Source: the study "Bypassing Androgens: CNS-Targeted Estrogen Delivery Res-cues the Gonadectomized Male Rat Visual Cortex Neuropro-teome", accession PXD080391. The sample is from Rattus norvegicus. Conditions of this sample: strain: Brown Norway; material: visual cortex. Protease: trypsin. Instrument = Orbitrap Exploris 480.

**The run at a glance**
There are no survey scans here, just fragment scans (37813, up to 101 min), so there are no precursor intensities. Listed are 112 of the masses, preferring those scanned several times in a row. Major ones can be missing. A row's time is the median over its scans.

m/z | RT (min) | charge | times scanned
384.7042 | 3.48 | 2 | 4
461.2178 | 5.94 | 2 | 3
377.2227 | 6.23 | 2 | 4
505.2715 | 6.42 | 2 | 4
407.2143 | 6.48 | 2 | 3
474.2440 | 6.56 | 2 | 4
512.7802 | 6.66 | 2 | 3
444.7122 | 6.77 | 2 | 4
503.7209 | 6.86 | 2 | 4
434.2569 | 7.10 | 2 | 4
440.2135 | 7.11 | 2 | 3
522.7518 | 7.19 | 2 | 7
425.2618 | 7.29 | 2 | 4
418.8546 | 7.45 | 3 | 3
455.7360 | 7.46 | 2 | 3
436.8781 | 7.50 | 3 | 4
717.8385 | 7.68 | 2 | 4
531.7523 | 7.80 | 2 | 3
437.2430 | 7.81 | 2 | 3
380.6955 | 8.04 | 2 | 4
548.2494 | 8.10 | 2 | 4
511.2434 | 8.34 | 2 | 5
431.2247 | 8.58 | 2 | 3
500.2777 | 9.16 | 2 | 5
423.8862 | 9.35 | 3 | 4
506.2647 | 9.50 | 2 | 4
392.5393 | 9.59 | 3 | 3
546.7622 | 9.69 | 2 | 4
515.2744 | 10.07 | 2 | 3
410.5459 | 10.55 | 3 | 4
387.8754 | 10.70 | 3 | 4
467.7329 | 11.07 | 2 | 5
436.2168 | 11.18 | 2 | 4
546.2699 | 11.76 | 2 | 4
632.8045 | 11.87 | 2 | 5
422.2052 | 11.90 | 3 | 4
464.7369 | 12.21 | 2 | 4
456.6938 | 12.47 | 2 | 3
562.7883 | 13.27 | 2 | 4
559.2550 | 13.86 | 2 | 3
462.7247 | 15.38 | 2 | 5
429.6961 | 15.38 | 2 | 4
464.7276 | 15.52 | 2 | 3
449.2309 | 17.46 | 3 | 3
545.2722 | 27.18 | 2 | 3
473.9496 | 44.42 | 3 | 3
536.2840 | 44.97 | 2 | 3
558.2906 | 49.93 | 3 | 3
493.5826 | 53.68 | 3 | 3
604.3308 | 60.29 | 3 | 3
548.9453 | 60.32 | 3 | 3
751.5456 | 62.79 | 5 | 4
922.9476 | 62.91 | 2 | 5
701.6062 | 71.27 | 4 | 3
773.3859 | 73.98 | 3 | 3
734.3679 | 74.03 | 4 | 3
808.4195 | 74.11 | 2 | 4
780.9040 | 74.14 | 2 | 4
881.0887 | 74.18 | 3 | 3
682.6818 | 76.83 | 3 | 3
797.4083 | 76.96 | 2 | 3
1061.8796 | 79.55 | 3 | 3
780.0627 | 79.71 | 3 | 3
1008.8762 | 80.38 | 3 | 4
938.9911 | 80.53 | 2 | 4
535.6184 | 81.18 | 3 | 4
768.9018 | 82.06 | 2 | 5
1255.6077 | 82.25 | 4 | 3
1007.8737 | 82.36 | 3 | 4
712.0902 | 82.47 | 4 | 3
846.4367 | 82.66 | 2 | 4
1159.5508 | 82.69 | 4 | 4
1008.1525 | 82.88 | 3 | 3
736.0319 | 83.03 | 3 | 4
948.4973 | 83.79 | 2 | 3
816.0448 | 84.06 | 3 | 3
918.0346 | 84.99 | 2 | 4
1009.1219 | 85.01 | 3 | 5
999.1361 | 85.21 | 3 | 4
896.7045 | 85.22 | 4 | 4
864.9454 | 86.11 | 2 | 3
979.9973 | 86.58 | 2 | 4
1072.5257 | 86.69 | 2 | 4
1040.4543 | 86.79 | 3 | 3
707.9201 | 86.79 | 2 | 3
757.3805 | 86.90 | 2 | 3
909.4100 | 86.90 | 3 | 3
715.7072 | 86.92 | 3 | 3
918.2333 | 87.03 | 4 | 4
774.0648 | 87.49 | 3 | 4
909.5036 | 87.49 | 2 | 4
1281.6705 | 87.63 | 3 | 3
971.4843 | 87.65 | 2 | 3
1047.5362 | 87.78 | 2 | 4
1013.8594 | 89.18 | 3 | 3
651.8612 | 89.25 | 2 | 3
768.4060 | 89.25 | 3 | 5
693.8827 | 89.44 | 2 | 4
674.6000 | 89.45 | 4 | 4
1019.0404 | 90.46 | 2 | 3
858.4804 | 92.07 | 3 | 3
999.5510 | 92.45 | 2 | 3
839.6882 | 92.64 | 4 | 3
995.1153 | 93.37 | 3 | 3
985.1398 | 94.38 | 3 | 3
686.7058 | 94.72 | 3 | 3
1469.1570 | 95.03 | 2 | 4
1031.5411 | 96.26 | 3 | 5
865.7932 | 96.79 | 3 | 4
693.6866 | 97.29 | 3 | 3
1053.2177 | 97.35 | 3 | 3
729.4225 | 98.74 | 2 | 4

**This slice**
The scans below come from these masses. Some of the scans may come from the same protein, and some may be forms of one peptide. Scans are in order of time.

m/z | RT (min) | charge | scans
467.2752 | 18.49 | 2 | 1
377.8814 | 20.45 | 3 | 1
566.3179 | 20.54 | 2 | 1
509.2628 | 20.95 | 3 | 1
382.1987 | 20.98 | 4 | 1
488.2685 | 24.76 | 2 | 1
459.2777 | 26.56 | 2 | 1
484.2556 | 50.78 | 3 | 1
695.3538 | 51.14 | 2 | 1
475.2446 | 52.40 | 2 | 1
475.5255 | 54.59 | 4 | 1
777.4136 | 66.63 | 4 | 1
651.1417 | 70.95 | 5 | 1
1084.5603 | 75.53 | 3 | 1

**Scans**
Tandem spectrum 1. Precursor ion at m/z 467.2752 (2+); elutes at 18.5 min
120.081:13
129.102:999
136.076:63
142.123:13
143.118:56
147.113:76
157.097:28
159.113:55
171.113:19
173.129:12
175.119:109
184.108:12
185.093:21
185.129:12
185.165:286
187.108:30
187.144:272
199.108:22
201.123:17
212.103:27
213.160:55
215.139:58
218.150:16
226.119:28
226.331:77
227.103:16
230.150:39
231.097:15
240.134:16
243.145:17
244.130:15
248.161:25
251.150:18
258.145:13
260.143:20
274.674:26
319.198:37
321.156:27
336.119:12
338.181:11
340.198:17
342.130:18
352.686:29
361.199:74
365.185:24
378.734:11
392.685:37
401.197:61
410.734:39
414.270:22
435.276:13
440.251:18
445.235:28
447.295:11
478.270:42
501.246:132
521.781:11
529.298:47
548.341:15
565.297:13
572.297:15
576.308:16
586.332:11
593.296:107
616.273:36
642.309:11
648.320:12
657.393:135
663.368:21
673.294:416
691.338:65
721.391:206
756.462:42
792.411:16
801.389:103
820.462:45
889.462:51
Sequence: IVKDLM(ox)AK, firm
Fragment annotation: {"y1": 147.113, "y2": 218.150, "y3": 365.185, "y4": 478.270, "y5": 593.296, "y6": 721.391, "y6(2+)": 361.199, "y7": 820.462, "y7(2+)": 410.734, "b2": 213.160, "y1-H2O": 129.102, "y2-NH3": 201.123, "y4-CH4SO": 414.270, "y5-CH4SO": 529.298, "y6-CH4SO": 657.393, "y6-NH3(2+)": 352.686, "y7-CH4SO": 756.462, "y7-CH4SO(2+)": 378.734, "a2": 185.165, "prec-CH4SO(2+)": 435.276}
Likely also present: MKGDYYR [z=2] - y1 175.119, b2 260.143, y2 338.181, y3 501.246, y4 616.273, y5 673.294, y6 801.389

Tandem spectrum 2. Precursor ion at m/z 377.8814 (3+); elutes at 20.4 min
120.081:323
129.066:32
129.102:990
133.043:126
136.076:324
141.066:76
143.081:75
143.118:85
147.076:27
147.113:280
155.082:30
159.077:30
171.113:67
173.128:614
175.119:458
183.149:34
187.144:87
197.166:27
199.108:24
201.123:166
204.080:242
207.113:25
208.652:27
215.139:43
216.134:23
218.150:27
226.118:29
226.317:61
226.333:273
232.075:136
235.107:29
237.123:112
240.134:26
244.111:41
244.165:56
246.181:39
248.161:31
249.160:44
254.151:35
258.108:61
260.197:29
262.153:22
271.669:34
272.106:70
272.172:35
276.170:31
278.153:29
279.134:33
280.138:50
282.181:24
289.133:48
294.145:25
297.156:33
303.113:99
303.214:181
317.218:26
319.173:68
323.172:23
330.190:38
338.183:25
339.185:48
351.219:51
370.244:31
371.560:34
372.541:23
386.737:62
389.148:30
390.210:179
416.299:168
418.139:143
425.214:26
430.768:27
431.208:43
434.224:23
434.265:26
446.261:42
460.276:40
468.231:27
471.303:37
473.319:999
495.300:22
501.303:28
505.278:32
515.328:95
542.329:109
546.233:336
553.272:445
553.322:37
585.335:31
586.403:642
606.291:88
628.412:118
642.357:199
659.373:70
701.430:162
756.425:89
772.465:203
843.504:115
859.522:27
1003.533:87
Sequence: KC(cam)AADLGLKR, firm
Fragment annotation: {"y1": 175.119, "y2": 303.214, "y3": 416.299, "y3(2+)": 208.652, "y4": 473.319, "y5": 586.403, "y6": 701.430, "y6(2+)": 351.219, "y7": 772.465, "y7(2+)": 386.737, "y8": 843.504, "y9": 1003.533, "b2": 289.133, "b4": 431.208, "b5": 546.233, "b2-NH3": 272.106, "internal AAD": 258.108, "internal C(cam)AA": 303.113, "internal C(cam)AAD": 418.139, "imm(C(cam))": 133.043}

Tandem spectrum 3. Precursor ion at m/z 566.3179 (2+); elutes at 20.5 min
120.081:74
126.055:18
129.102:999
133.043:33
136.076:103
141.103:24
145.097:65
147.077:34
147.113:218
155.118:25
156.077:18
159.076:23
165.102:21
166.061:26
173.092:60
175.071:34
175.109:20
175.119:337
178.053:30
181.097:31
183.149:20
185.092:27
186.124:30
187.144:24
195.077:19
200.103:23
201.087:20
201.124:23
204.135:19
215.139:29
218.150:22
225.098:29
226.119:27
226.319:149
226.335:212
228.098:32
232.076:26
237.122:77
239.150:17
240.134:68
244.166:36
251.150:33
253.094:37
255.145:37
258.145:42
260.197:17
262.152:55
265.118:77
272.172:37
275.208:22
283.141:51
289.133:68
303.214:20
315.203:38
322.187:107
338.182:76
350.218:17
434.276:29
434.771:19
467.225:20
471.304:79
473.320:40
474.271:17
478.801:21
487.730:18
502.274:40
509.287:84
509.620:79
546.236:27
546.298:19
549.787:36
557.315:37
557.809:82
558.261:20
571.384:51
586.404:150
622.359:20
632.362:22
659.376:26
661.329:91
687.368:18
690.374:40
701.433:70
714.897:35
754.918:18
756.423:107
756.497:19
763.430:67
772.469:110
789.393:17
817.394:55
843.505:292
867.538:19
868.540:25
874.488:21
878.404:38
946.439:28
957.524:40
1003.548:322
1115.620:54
The same neutral mass as scan 2, in a different charge state and at about the same time. Shared peaks include scan 2's b5, y1, y2, y4, y5, y6, y7 and y8.
Sequence: KC(cam)AADLGLKR, firm
Fragment annotation: {"y1": 175.119, "y2": 303.214, "y4": 473.320, "y5": 586.404, "y6": 701.433, "y7": 772.469, "y8": 843.505, "y9(2+)": 502.274, "b2": 289.133, "b5": 546.236, "b9": 957.524, "prec-H2O(2+)": 557.315, "prec-NH3(2+)": 557.809, "imm(C(cam))": 133.043}

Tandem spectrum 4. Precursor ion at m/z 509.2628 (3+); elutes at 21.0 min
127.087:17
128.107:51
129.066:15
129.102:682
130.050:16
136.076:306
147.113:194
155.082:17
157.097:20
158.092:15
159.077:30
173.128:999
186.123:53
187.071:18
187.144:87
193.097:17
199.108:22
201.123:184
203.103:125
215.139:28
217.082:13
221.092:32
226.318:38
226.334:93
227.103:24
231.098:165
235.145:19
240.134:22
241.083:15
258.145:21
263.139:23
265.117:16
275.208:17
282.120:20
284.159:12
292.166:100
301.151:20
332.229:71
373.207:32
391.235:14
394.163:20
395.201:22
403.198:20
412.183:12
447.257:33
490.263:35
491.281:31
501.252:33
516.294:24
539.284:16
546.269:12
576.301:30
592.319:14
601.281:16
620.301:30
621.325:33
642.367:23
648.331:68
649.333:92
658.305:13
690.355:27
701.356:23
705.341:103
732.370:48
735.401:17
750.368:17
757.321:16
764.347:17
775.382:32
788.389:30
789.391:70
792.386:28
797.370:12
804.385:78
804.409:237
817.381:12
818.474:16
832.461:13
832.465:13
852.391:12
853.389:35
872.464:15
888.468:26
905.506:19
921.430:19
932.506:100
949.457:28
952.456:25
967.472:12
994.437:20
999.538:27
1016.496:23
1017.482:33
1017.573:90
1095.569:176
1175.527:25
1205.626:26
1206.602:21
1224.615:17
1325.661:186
Sequence: TVTEYKVEEDGKK, firm
Fragment annotation: {"y1": 147.113, "y2": 275.208, "y3": 332.229, "y4": 447.257, "y5": 576.301, "y6": 705.341, "y7": 804.409, "y8": 932.506, "y9": 1095.569, "y10": 1224.615, "y11": 1325.661, "b2": 201.123, "y1-H2O": 129.102, "y9-H2O(2+)": 539.284, "y10-H2O": 1206.602, "b3-H2O": 284.159, "a2": 173.128, "internal GK": 186.123, "internal TE-CO": 203.103, "internal TE": 231.098, "internal YK": 292.166, "internal DGK": 301.151, "internal YKV": 391.235, "internal TEY": 394.163, "imm(Y)": 136.076}

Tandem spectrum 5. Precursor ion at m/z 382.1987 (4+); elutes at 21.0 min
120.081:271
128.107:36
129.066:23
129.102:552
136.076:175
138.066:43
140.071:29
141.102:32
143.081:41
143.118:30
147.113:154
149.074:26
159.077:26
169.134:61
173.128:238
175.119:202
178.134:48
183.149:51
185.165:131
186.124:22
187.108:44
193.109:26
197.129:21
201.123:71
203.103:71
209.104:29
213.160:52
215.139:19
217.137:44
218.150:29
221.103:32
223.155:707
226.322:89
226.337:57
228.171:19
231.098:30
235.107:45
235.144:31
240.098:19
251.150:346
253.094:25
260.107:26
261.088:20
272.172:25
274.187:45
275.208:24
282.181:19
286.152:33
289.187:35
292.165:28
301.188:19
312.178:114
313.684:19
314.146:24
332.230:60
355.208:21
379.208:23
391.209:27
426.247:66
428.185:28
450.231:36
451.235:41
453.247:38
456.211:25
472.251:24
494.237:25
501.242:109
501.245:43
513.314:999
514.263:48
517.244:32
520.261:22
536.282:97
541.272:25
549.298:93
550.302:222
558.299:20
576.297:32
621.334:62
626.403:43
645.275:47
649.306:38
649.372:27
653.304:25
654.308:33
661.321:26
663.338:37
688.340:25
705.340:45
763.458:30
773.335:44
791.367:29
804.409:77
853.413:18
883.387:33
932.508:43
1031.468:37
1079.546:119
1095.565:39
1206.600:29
Same neutral mass as scan 4, in a different charge state and at about the same time. Recurring here: scan 4's y1, y2, y3, y5, y6, y7, y8 and y9.
Sequence: TVTEYKVEEDGKK, firm
Fragment annotation: {"y1": 147.113, "y2": 275.208, "y3": 332.230, "y5": 576.297, "y6": 705.340, "y7": 804.409, "y8": 932.508, "y9": 1095.565, "y11(2+)": 663.338, "b2": 201.123, "y1-H2O": 129.102, "y10-H2O": 1206.600, "a2": 173.128, "imm(Y)": 136.076}

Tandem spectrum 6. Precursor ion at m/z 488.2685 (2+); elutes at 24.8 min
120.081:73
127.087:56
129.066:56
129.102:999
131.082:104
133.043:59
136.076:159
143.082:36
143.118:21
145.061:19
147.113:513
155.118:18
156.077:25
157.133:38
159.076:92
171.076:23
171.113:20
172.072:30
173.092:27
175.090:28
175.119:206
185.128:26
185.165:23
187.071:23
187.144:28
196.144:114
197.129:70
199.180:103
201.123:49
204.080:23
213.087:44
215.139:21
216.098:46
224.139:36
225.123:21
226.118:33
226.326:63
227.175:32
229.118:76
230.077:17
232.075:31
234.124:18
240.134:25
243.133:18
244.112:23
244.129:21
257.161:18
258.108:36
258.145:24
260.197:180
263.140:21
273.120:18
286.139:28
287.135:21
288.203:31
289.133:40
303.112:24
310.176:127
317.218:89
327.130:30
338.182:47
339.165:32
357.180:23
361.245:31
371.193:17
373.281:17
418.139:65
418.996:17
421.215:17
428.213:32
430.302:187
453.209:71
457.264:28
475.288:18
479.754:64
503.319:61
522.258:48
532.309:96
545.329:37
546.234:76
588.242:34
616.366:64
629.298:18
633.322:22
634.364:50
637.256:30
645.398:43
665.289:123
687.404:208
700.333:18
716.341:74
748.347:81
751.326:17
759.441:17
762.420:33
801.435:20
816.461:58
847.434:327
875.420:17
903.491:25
Compared with scan 3, this peptide measures about 156.10 Da lighter. The peaks in common include scan 3's b2 and b5. Moved by the same mass: that scan's y2 to 147.113 (y1 here), y4 to 317.218 (y3 here), y5 to 430.302 (y4 here), y6 to 545.329 (y5 here), y7 to 616.366 (y6 here).
Sequence: KC(cam)AADLGLK, firm
Fragment annotation: {"y1": 147.113, "y2": 260.197, "y3": 317.218, "y4": 430.302, "y5": 545.329, "y6": 616.366, "y7": 687.404, "y8": 847.434, "b2": 289.133, "b5": 546.234, "b7": 716.341, "y1-H2O": 129.102, "prec-NH3(2+)": 479.754, "internal AAD": 258.108, "internal DLG": 286.139, "internal C(cam)AA": 303.112, "internal ADLG": 357.180, "internal AADL": 371.193, "internal C(cam)AAD": 418.139, "imm(C(cam))": 133.043}
Likely also present: TNQMAATIK [z=2] - b2 216.098, y3 361.245, y5 503.319, y6 634.364, y7 762.420

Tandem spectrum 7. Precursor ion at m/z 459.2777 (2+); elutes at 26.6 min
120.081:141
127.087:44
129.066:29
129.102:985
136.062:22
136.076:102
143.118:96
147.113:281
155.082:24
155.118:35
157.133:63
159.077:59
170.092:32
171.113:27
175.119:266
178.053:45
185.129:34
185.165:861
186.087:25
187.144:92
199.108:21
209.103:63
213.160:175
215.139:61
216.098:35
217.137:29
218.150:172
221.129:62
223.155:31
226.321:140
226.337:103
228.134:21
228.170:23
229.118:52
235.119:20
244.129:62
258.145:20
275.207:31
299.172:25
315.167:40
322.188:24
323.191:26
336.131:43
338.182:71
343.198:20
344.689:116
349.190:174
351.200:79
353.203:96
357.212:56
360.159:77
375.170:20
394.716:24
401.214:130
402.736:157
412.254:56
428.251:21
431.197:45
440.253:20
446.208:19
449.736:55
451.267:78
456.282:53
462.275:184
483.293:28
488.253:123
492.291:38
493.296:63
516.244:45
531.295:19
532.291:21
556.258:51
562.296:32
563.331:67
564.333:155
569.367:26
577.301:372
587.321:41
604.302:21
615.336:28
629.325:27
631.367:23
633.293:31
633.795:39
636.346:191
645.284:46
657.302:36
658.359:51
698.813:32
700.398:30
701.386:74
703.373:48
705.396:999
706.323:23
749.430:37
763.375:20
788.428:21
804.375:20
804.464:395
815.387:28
Relative to scan 1, the neutral mass is about 16.00 Da lighter. Recurring here: scan 1's b2, y1 and y2. Moved by the same mass, divided by the ion's charge: scan 1's y3 to 349.190, y4 to 462.275, y5 to 577.301, y6 to 705.396, y6(2+) to 353.203.
Sequence: IVKDLMAK, firm
Fragment annotation: {"y1": 147.113, "y2": 218.150, "y3": 349.190, "y4": 462.275, "y5": 577.301, "y6": 705.396, "y6(2+)": 353.203, "y7": 804.464, "y7(2+)": 402.736, "b2": 213.160, "b4": 456.282, "b5": 569.367, "y1-H2O": 129.102, "y6-NH3(2+)": 344.689, "a2": 185.165, "internal VK": 228.170, "internal DL": 229.118, "internal KD": 244.129, "internal VKD": 343.198, "internal KDL": 357.212, "internal DLM": 360.159, "internal DLMA": 431.197, "internal KDLM": 488.253}
Likely also present: KKNEELGQLYR [z=3] - y1 175.119, y2 338.182, y3 451.267, b5 629.325, y5 636.346, y6 749.430

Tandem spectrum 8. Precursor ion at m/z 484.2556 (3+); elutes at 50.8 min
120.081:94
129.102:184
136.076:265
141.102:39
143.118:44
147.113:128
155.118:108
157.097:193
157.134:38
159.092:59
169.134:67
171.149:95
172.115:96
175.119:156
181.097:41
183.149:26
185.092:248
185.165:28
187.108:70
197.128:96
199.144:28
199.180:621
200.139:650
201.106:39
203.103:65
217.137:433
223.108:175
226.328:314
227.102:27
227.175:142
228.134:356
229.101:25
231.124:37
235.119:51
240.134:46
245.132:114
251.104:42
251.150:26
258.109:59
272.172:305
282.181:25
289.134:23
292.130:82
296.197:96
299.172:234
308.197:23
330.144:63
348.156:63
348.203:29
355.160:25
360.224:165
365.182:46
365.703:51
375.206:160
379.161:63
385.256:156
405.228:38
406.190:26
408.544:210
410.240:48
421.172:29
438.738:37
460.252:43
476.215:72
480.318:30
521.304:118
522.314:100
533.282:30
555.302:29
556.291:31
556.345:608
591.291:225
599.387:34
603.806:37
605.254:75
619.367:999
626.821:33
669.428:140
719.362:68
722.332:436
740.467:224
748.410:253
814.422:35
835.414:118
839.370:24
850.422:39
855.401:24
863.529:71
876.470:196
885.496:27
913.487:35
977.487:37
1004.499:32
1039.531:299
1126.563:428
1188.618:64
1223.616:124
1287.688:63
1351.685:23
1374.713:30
Sequence: VVM(ox)RVDFNVPMK, good
Fragment annotation: {"y1": 147.113, "y3": 375.206, "y11": 1351.685, "b2": 199.144, "b8": 977.487, "y1-H2O": 129.102, "y10-CH4SO": 1188.618, "y11-CH4SO": 1287.688, "b3-CH4SO": 282.181, "b8-CH4SO": 913.487, "a2": 171.149, "imm(F)": 120.081}
Likely also present: ILPSYQEPHLPR [z=3] - y1 175.119, b2 227.175, y2 272.172, y3 385.256, y4 522.314, y5 619.367, y6 748.410, y7 876.470, y8 1039.531, y9 1126.563, y10 1223.616

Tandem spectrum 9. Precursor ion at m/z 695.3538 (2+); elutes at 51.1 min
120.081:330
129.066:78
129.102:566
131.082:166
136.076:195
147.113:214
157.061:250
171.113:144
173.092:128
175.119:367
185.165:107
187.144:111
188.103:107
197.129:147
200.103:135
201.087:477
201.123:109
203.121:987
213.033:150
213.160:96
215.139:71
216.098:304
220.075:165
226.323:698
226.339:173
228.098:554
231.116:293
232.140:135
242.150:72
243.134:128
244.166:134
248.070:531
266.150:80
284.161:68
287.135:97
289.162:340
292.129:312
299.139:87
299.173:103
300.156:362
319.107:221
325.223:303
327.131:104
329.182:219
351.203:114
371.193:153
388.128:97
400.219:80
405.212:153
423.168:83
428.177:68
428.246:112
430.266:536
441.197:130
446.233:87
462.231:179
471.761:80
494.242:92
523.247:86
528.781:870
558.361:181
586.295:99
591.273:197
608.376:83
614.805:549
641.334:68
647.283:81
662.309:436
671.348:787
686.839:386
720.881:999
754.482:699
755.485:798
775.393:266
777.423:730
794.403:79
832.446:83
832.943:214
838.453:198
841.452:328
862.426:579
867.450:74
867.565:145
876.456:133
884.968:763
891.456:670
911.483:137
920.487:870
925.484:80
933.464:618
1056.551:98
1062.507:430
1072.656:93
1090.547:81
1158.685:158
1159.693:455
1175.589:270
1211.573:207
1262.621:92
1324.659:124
Sequence: AEVAQPGGDTIFGK, good
Fragment annotation: {"y1": 147.113, "y3": 351.203, "y8": 794.403, "y9": 891.456, "y9(2+)": 446.233, "y11": 1090.547, "b2": 201.087, "b3": 300.156, "b4": 371.193, "y1-H2O": 129.102, "a2": 173.092, "prec-NH3(2+)": 686.839, "imm(F)": 120.081}
Likely also present: MVSGFIPVKPSVK [z=2] - b2 231.116, y4 430.266, y5 558.361, y7 754.482, y8 867.565, y11 1158.685

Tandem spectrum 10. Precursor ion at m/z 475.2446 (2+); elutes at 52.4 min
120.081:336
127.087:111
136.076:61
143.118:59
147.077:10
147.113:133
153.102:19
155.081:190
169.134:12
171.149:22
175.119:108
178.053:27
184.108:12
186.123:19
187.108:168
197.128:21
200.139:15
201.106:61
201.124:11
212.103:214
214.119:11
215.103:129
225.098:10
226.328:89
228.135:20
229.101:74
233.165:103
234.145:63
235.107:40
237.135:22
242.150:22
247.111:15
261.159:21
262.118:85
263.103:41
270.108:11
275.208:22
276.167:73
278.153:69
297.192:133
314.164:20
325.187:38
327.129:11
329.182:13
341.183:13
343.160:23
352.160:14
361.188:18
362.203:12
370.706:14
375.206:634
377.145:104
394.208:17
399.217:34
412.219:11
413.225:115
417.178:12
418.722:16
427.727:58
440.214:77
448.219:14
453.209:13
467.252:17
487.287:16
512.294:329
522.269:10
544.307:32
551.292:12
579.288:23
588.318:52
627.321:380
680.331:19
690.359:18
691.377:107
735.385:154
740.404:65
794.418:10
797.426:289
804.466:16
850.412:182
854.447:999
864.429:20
Compared with scan 8, the neutral mass is about 501.27 Da lighter. Recurring here: that scan's y1 and y3. Shifted by that mass: scan 8's y11 to 850.412 (y7 here).
Sequence: VDFNVPMK, firm
Fragment annotation: {"y1": 147.113, "y2": 278.153, "y3": 375.206, "y5": 588.318, "y6": 735.385, "y7": 850.412, "b2": 215.103, "a2": 187.108, "internal FNV": 361.188, "internal DFN": 377.145, "imm(F)": 120.081}

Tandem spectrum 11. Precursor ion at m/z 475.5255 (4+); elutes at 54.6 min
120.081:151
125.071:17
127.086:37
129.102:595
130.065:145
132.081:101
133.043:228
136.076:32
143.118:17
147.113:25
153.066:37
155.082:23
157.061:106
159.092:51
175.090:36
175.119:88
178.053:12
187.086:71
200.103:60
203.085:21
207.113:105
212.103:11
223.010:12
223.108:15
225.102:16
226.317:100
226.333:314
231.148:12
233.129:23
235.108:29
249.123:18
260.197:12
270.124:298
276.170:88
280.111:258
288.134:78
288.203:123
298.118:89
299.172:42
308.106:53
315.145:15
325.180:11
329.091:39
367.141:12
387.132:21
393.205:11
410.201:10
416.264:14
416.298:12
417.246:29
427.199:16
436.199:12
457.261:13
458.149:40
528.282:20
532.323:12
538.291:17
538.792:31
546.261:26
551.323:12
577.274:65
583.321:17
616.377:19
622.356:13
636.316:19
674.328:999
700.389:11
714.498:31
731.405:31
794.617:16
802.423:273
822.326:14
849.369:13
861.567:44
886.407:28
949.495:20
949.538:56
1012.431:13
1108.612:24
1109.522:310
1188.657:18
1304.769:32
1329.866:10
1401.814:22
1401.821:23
Sequence: AQVAQPGGDTIFGKIIRK, good
Fragment annotation: {"y1": 147.113, "y3": 416.298, "y6": 714.498, "y7": 861.567, "y12": 1304.769, "y13": 1401.821, "b2": 200.103, "b3": 299.172, "y1-H2O": 129.102, "imm(F)": 120.081}
Likely also present: EWC(cam)FKPC(cam)EIR [z=3] - y1 175.119, y2 288.203, y3 417.246, y4 577.274, y5 674.328, y6 802.423, y7 949.495, y8 1109.522

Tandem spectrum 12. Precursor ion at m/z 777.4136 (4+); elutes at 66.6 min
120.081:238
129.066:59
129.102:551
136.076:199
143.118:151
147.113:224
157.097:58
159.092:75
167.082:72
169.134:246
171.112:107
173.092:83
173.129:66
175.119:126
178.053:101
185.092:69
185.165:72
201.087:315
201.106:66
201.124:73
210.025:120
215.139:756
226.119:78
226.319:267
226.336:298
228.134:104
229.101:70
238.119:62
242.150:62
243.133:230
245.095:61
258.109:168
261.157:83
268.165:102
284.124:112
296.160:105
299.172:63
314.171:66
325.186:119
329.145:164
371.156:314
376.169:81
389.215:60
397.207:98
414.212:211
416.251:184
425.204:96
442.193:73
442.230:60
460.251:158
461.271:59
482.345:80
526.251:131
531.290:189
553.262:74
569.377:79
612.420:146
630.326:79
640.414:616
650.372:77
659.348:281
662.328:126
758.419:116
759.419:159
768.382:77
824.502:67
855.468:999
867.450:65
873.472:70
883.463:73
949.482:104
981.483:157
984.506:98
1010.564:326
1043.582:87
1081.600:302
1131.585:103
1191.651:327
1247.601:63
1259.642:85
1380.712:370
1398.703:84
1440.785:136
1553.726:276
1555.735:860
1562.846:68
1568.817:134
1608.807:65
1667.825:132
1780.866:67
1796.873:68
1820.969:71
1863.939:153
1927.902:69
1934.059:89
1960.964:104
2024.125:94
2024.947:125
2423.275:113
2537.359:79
Sequence: ELAEQLGLSTGEKEKLPGELEPVQAAQNK, good
Fragment annotation: {"y1": 147.113, "y2": 261.157, "y3": 389.215, "y4": 460.251, "y5": 531.290, "y6": 659.348, "y7": 758.419, "y8": 855.468, "y9": 984.506, "y13": 1380.712, "y23": 2423.275, "b2": 243.133, "b3": 314.171, "y1-H2O": 129.102, "y16-NH3(2+)": 867.450, "b3-H2O": 296.160, "b4-H2O": 425.204, "b5-H2O": 553.262, "a2": 215.139, "internal LPG": 268.165, "internal PGE": 284.124, "internal QLG": 299.172, "internal PVQ": 325.186, "internal AEQ": 329.145, "internal LPGE": 397.207, "internal LAEQ": 442.230, "internal PGELE": 526.251}
Likely also present: RVIISAPSADAPMFVM(ox)GVNHEKYDNSLK [z=4] - y4 461.271, b4 482.345, b5 569.377, b6 640.414, b8 824.502, b10 1010.564, b11 1081.600, y10 1247.601, y15 1796.873, y16 1927.902, y17 2024.947

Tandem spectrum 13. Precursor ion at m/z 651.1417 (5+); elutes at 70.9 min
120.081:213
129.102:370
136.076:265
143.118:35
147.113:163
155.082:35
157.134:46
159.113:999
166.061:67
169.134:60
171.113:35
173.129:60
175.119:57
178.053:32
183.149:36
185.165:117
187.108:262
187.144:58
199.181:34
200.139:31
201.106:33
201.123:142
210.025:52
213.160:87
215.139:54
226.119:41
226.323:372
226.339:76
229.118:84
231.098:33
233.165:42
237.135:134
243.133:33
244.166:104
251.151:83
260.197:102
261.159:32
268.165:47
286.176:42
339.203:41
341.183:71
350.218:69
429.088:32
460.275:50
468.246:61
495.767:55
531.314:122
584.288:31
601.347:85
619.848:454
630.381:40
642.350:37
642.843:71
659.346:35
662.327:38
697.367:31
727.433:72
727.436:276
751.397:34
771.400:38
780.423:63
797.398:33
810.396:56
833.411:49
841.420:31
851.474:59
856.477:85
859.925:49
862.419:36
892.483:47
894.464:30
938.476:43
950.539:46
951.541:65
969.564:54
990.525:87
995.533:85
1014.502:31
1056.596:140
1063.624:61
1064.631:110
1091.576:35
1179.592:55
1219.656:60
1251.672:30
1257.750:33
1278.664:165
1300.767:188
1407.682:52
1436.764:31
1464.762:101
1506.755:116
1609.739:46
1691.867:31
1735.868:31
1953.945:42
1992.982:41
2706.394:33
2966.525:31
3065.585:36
Sequence: SVVLM(ox)SHLGRPDGVPMPDKYSLEPVAAELK, firm
Fragment annotation: {"y1": 147.113, "y2": 260.197, "y4": 460.275, "y5": 531.314, "y6": 630.381, "y7": 727.436, "y8": 856.477, "y9": 969.564, "y10": 1056.596, "y11": 1219.656, "y14(2+)": 780.423, "y16(2+)": 894.464, "y21(3+)": 771.400, "y25": 2706.394, "y27": 2966.525, "y28": 3065.585, "b2": 187.108, "b3": 286.176, "b14": 1464.762, "y1-H2O": 129.102, "b3-H2O": 268.165, "a2": 159.113, "a14": 1436.764, "internal PVAA": 339.203, "internal PDK": 341.183, "internal PVAAE": 468.246, "imm(Y)": 136.076}

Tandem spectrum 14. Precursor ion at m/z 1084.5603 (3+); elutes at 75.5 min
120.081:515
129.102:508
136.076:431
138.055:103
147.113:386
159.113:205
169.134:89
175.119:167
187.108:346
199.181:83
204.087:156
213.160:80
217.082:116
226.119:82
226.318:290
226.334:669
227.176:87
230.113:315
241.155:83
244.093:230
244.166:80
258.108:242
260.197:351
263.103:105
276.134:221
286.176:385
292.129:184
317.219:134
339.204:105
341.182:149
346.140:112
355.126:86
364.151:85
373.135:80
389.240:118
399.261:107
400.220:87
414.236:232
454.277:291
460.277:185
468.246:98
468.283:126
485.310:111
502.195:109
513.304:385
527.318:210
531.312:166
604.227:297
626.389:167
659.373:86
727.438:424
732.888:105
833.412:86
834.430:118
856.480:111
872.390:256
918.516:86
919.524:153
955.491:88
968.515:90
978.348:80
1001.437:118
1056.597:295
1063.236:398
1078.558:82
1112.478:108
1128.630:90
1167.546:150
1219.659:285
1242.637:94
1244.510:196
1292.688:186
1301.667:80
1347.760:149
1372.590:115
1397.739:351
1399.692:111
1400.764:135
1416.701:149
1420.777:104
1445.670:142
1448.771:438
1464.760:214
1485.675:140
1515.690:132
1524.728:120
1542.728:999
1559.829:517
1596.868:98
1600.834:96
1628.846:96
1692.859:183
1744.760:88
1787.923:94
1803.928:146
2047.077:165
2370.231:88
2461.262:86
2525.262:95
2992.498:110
Same neutral mass as scan 13, in a different charge state, but 5 min later. Recurring here: scan 13's y1, y2, y4, y5, y7, y8, y10 and y11.
Sequence: SVVLM(ox)SHLGRPDGVPMPDKYSLEPVAAELK, good / SVVLMSHLGRPDGVPM(ox)PDKYSLEPVAAELK, speculative
Same sequence; the site is what is uncertain.
Fragment annotation under the best match: {"y1": 147.113, "y2": 260.197, "y3": 389.240, "y4": 460.277, "y5": 531.312, "y7": 727.438, "y8": 856.480, "y10": 1056.597, "y11": 1219.659, "y12": 1347.760, "y14": 1559.829, "y16": 1787.923, "y20(2+)": 1078.558, "b2": 187.108, "b3": 286.176, "b4": 399.261, "b14": 1464.760, "b14(2+)": 732.888, "b16": 1692.859, "b23": 2525.262, "b28": 2992.498, "y1-H2O": 129.102, "y5-H2O": 513.304, "y24-NH3(2+)": 1301.667, "b14-CH4SO": 1400.764, "b23-CH4SO": 2461.262, "a2": 159.113, "prec-CH4SO(3+)": 1063.236, "internal PVAA": 339.204, "internal PDK": 341.182, "internal PVAAE": 468.246, "imm(Y)": 136.076}
Likely also present: QEFDTMEDQAGDYTMLQDQEGDMDHGLK [z=3] - b2 258.108, y3 317.219, y4 454.277, y8 872.390, y9 1001.437, y12 1372.590, y13 1485.675

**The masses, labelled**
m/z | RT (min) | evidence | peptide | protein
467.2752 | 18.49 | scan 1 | IVKDLM(ox)AK | Pgk1
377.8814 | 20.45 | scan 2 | KC(cam)AADLGLKR | Hint1
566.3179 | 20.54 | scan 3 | KC(cam)AADLGLKR | Hint1
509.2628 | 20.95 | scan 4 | TVTEYKVEEDGKK | Eif3g
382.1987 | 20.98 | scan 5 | TVTEYKVEEDGKK | Eif3g
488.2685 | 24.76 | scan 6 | KC(cam)AADLGLK | Hint1
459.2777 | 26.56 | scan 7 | IVKDLMAK | Pgk1
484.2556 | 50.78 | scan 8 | VVM(ox)RVDFNVPMK | Pgk1
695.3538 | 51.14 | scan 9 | AEVAQPGGDTIFGK | Hint1 (or a close relative)
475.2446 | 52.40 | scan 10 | VDFNVPMK | Pgk1
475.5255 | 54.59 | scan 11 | AQVAQPGGDTIFGKIIRK | Hint1
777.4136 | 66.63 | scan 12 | ELAEQLGLSTGEKEKLPGELEPVQAAQNK | Eif3g
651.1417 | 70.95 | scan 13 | SVVLM(ox)SHLGRPDGVPMPDKYSLEPVAAELK | Pgk1
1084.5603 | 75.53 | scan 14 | SVVLM(ox)SHLGRPDGVPMPDKYSLEPVAAELK (site uncertain) | Pgk1

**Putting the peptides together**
- Scans 1, 7, 8, 10, 13 and 14: 4 peptides of Phosphoglycerate kinase 1 (Pgk1, P16617). These scans cover residues 19-30, 57-86 and 265-272 of its 417 residues.
- Scans 2, 3, 6, 9 and 11: 4 peptides of Adenosine 5'-monophosphoramidase HINT1 (Hint1, P62959). These scans cover residues 8-25 and 83-92 of its 126 residues. 1 of the peptides could also come from a close relative.
- Scans 4, 5 and 12: 2 peptides of Eukaryotic translation initiation factor 3 subunit G (Eif3g, Q5RK09). These scans cover residues 66-78 and 181-209 of its 320 residues.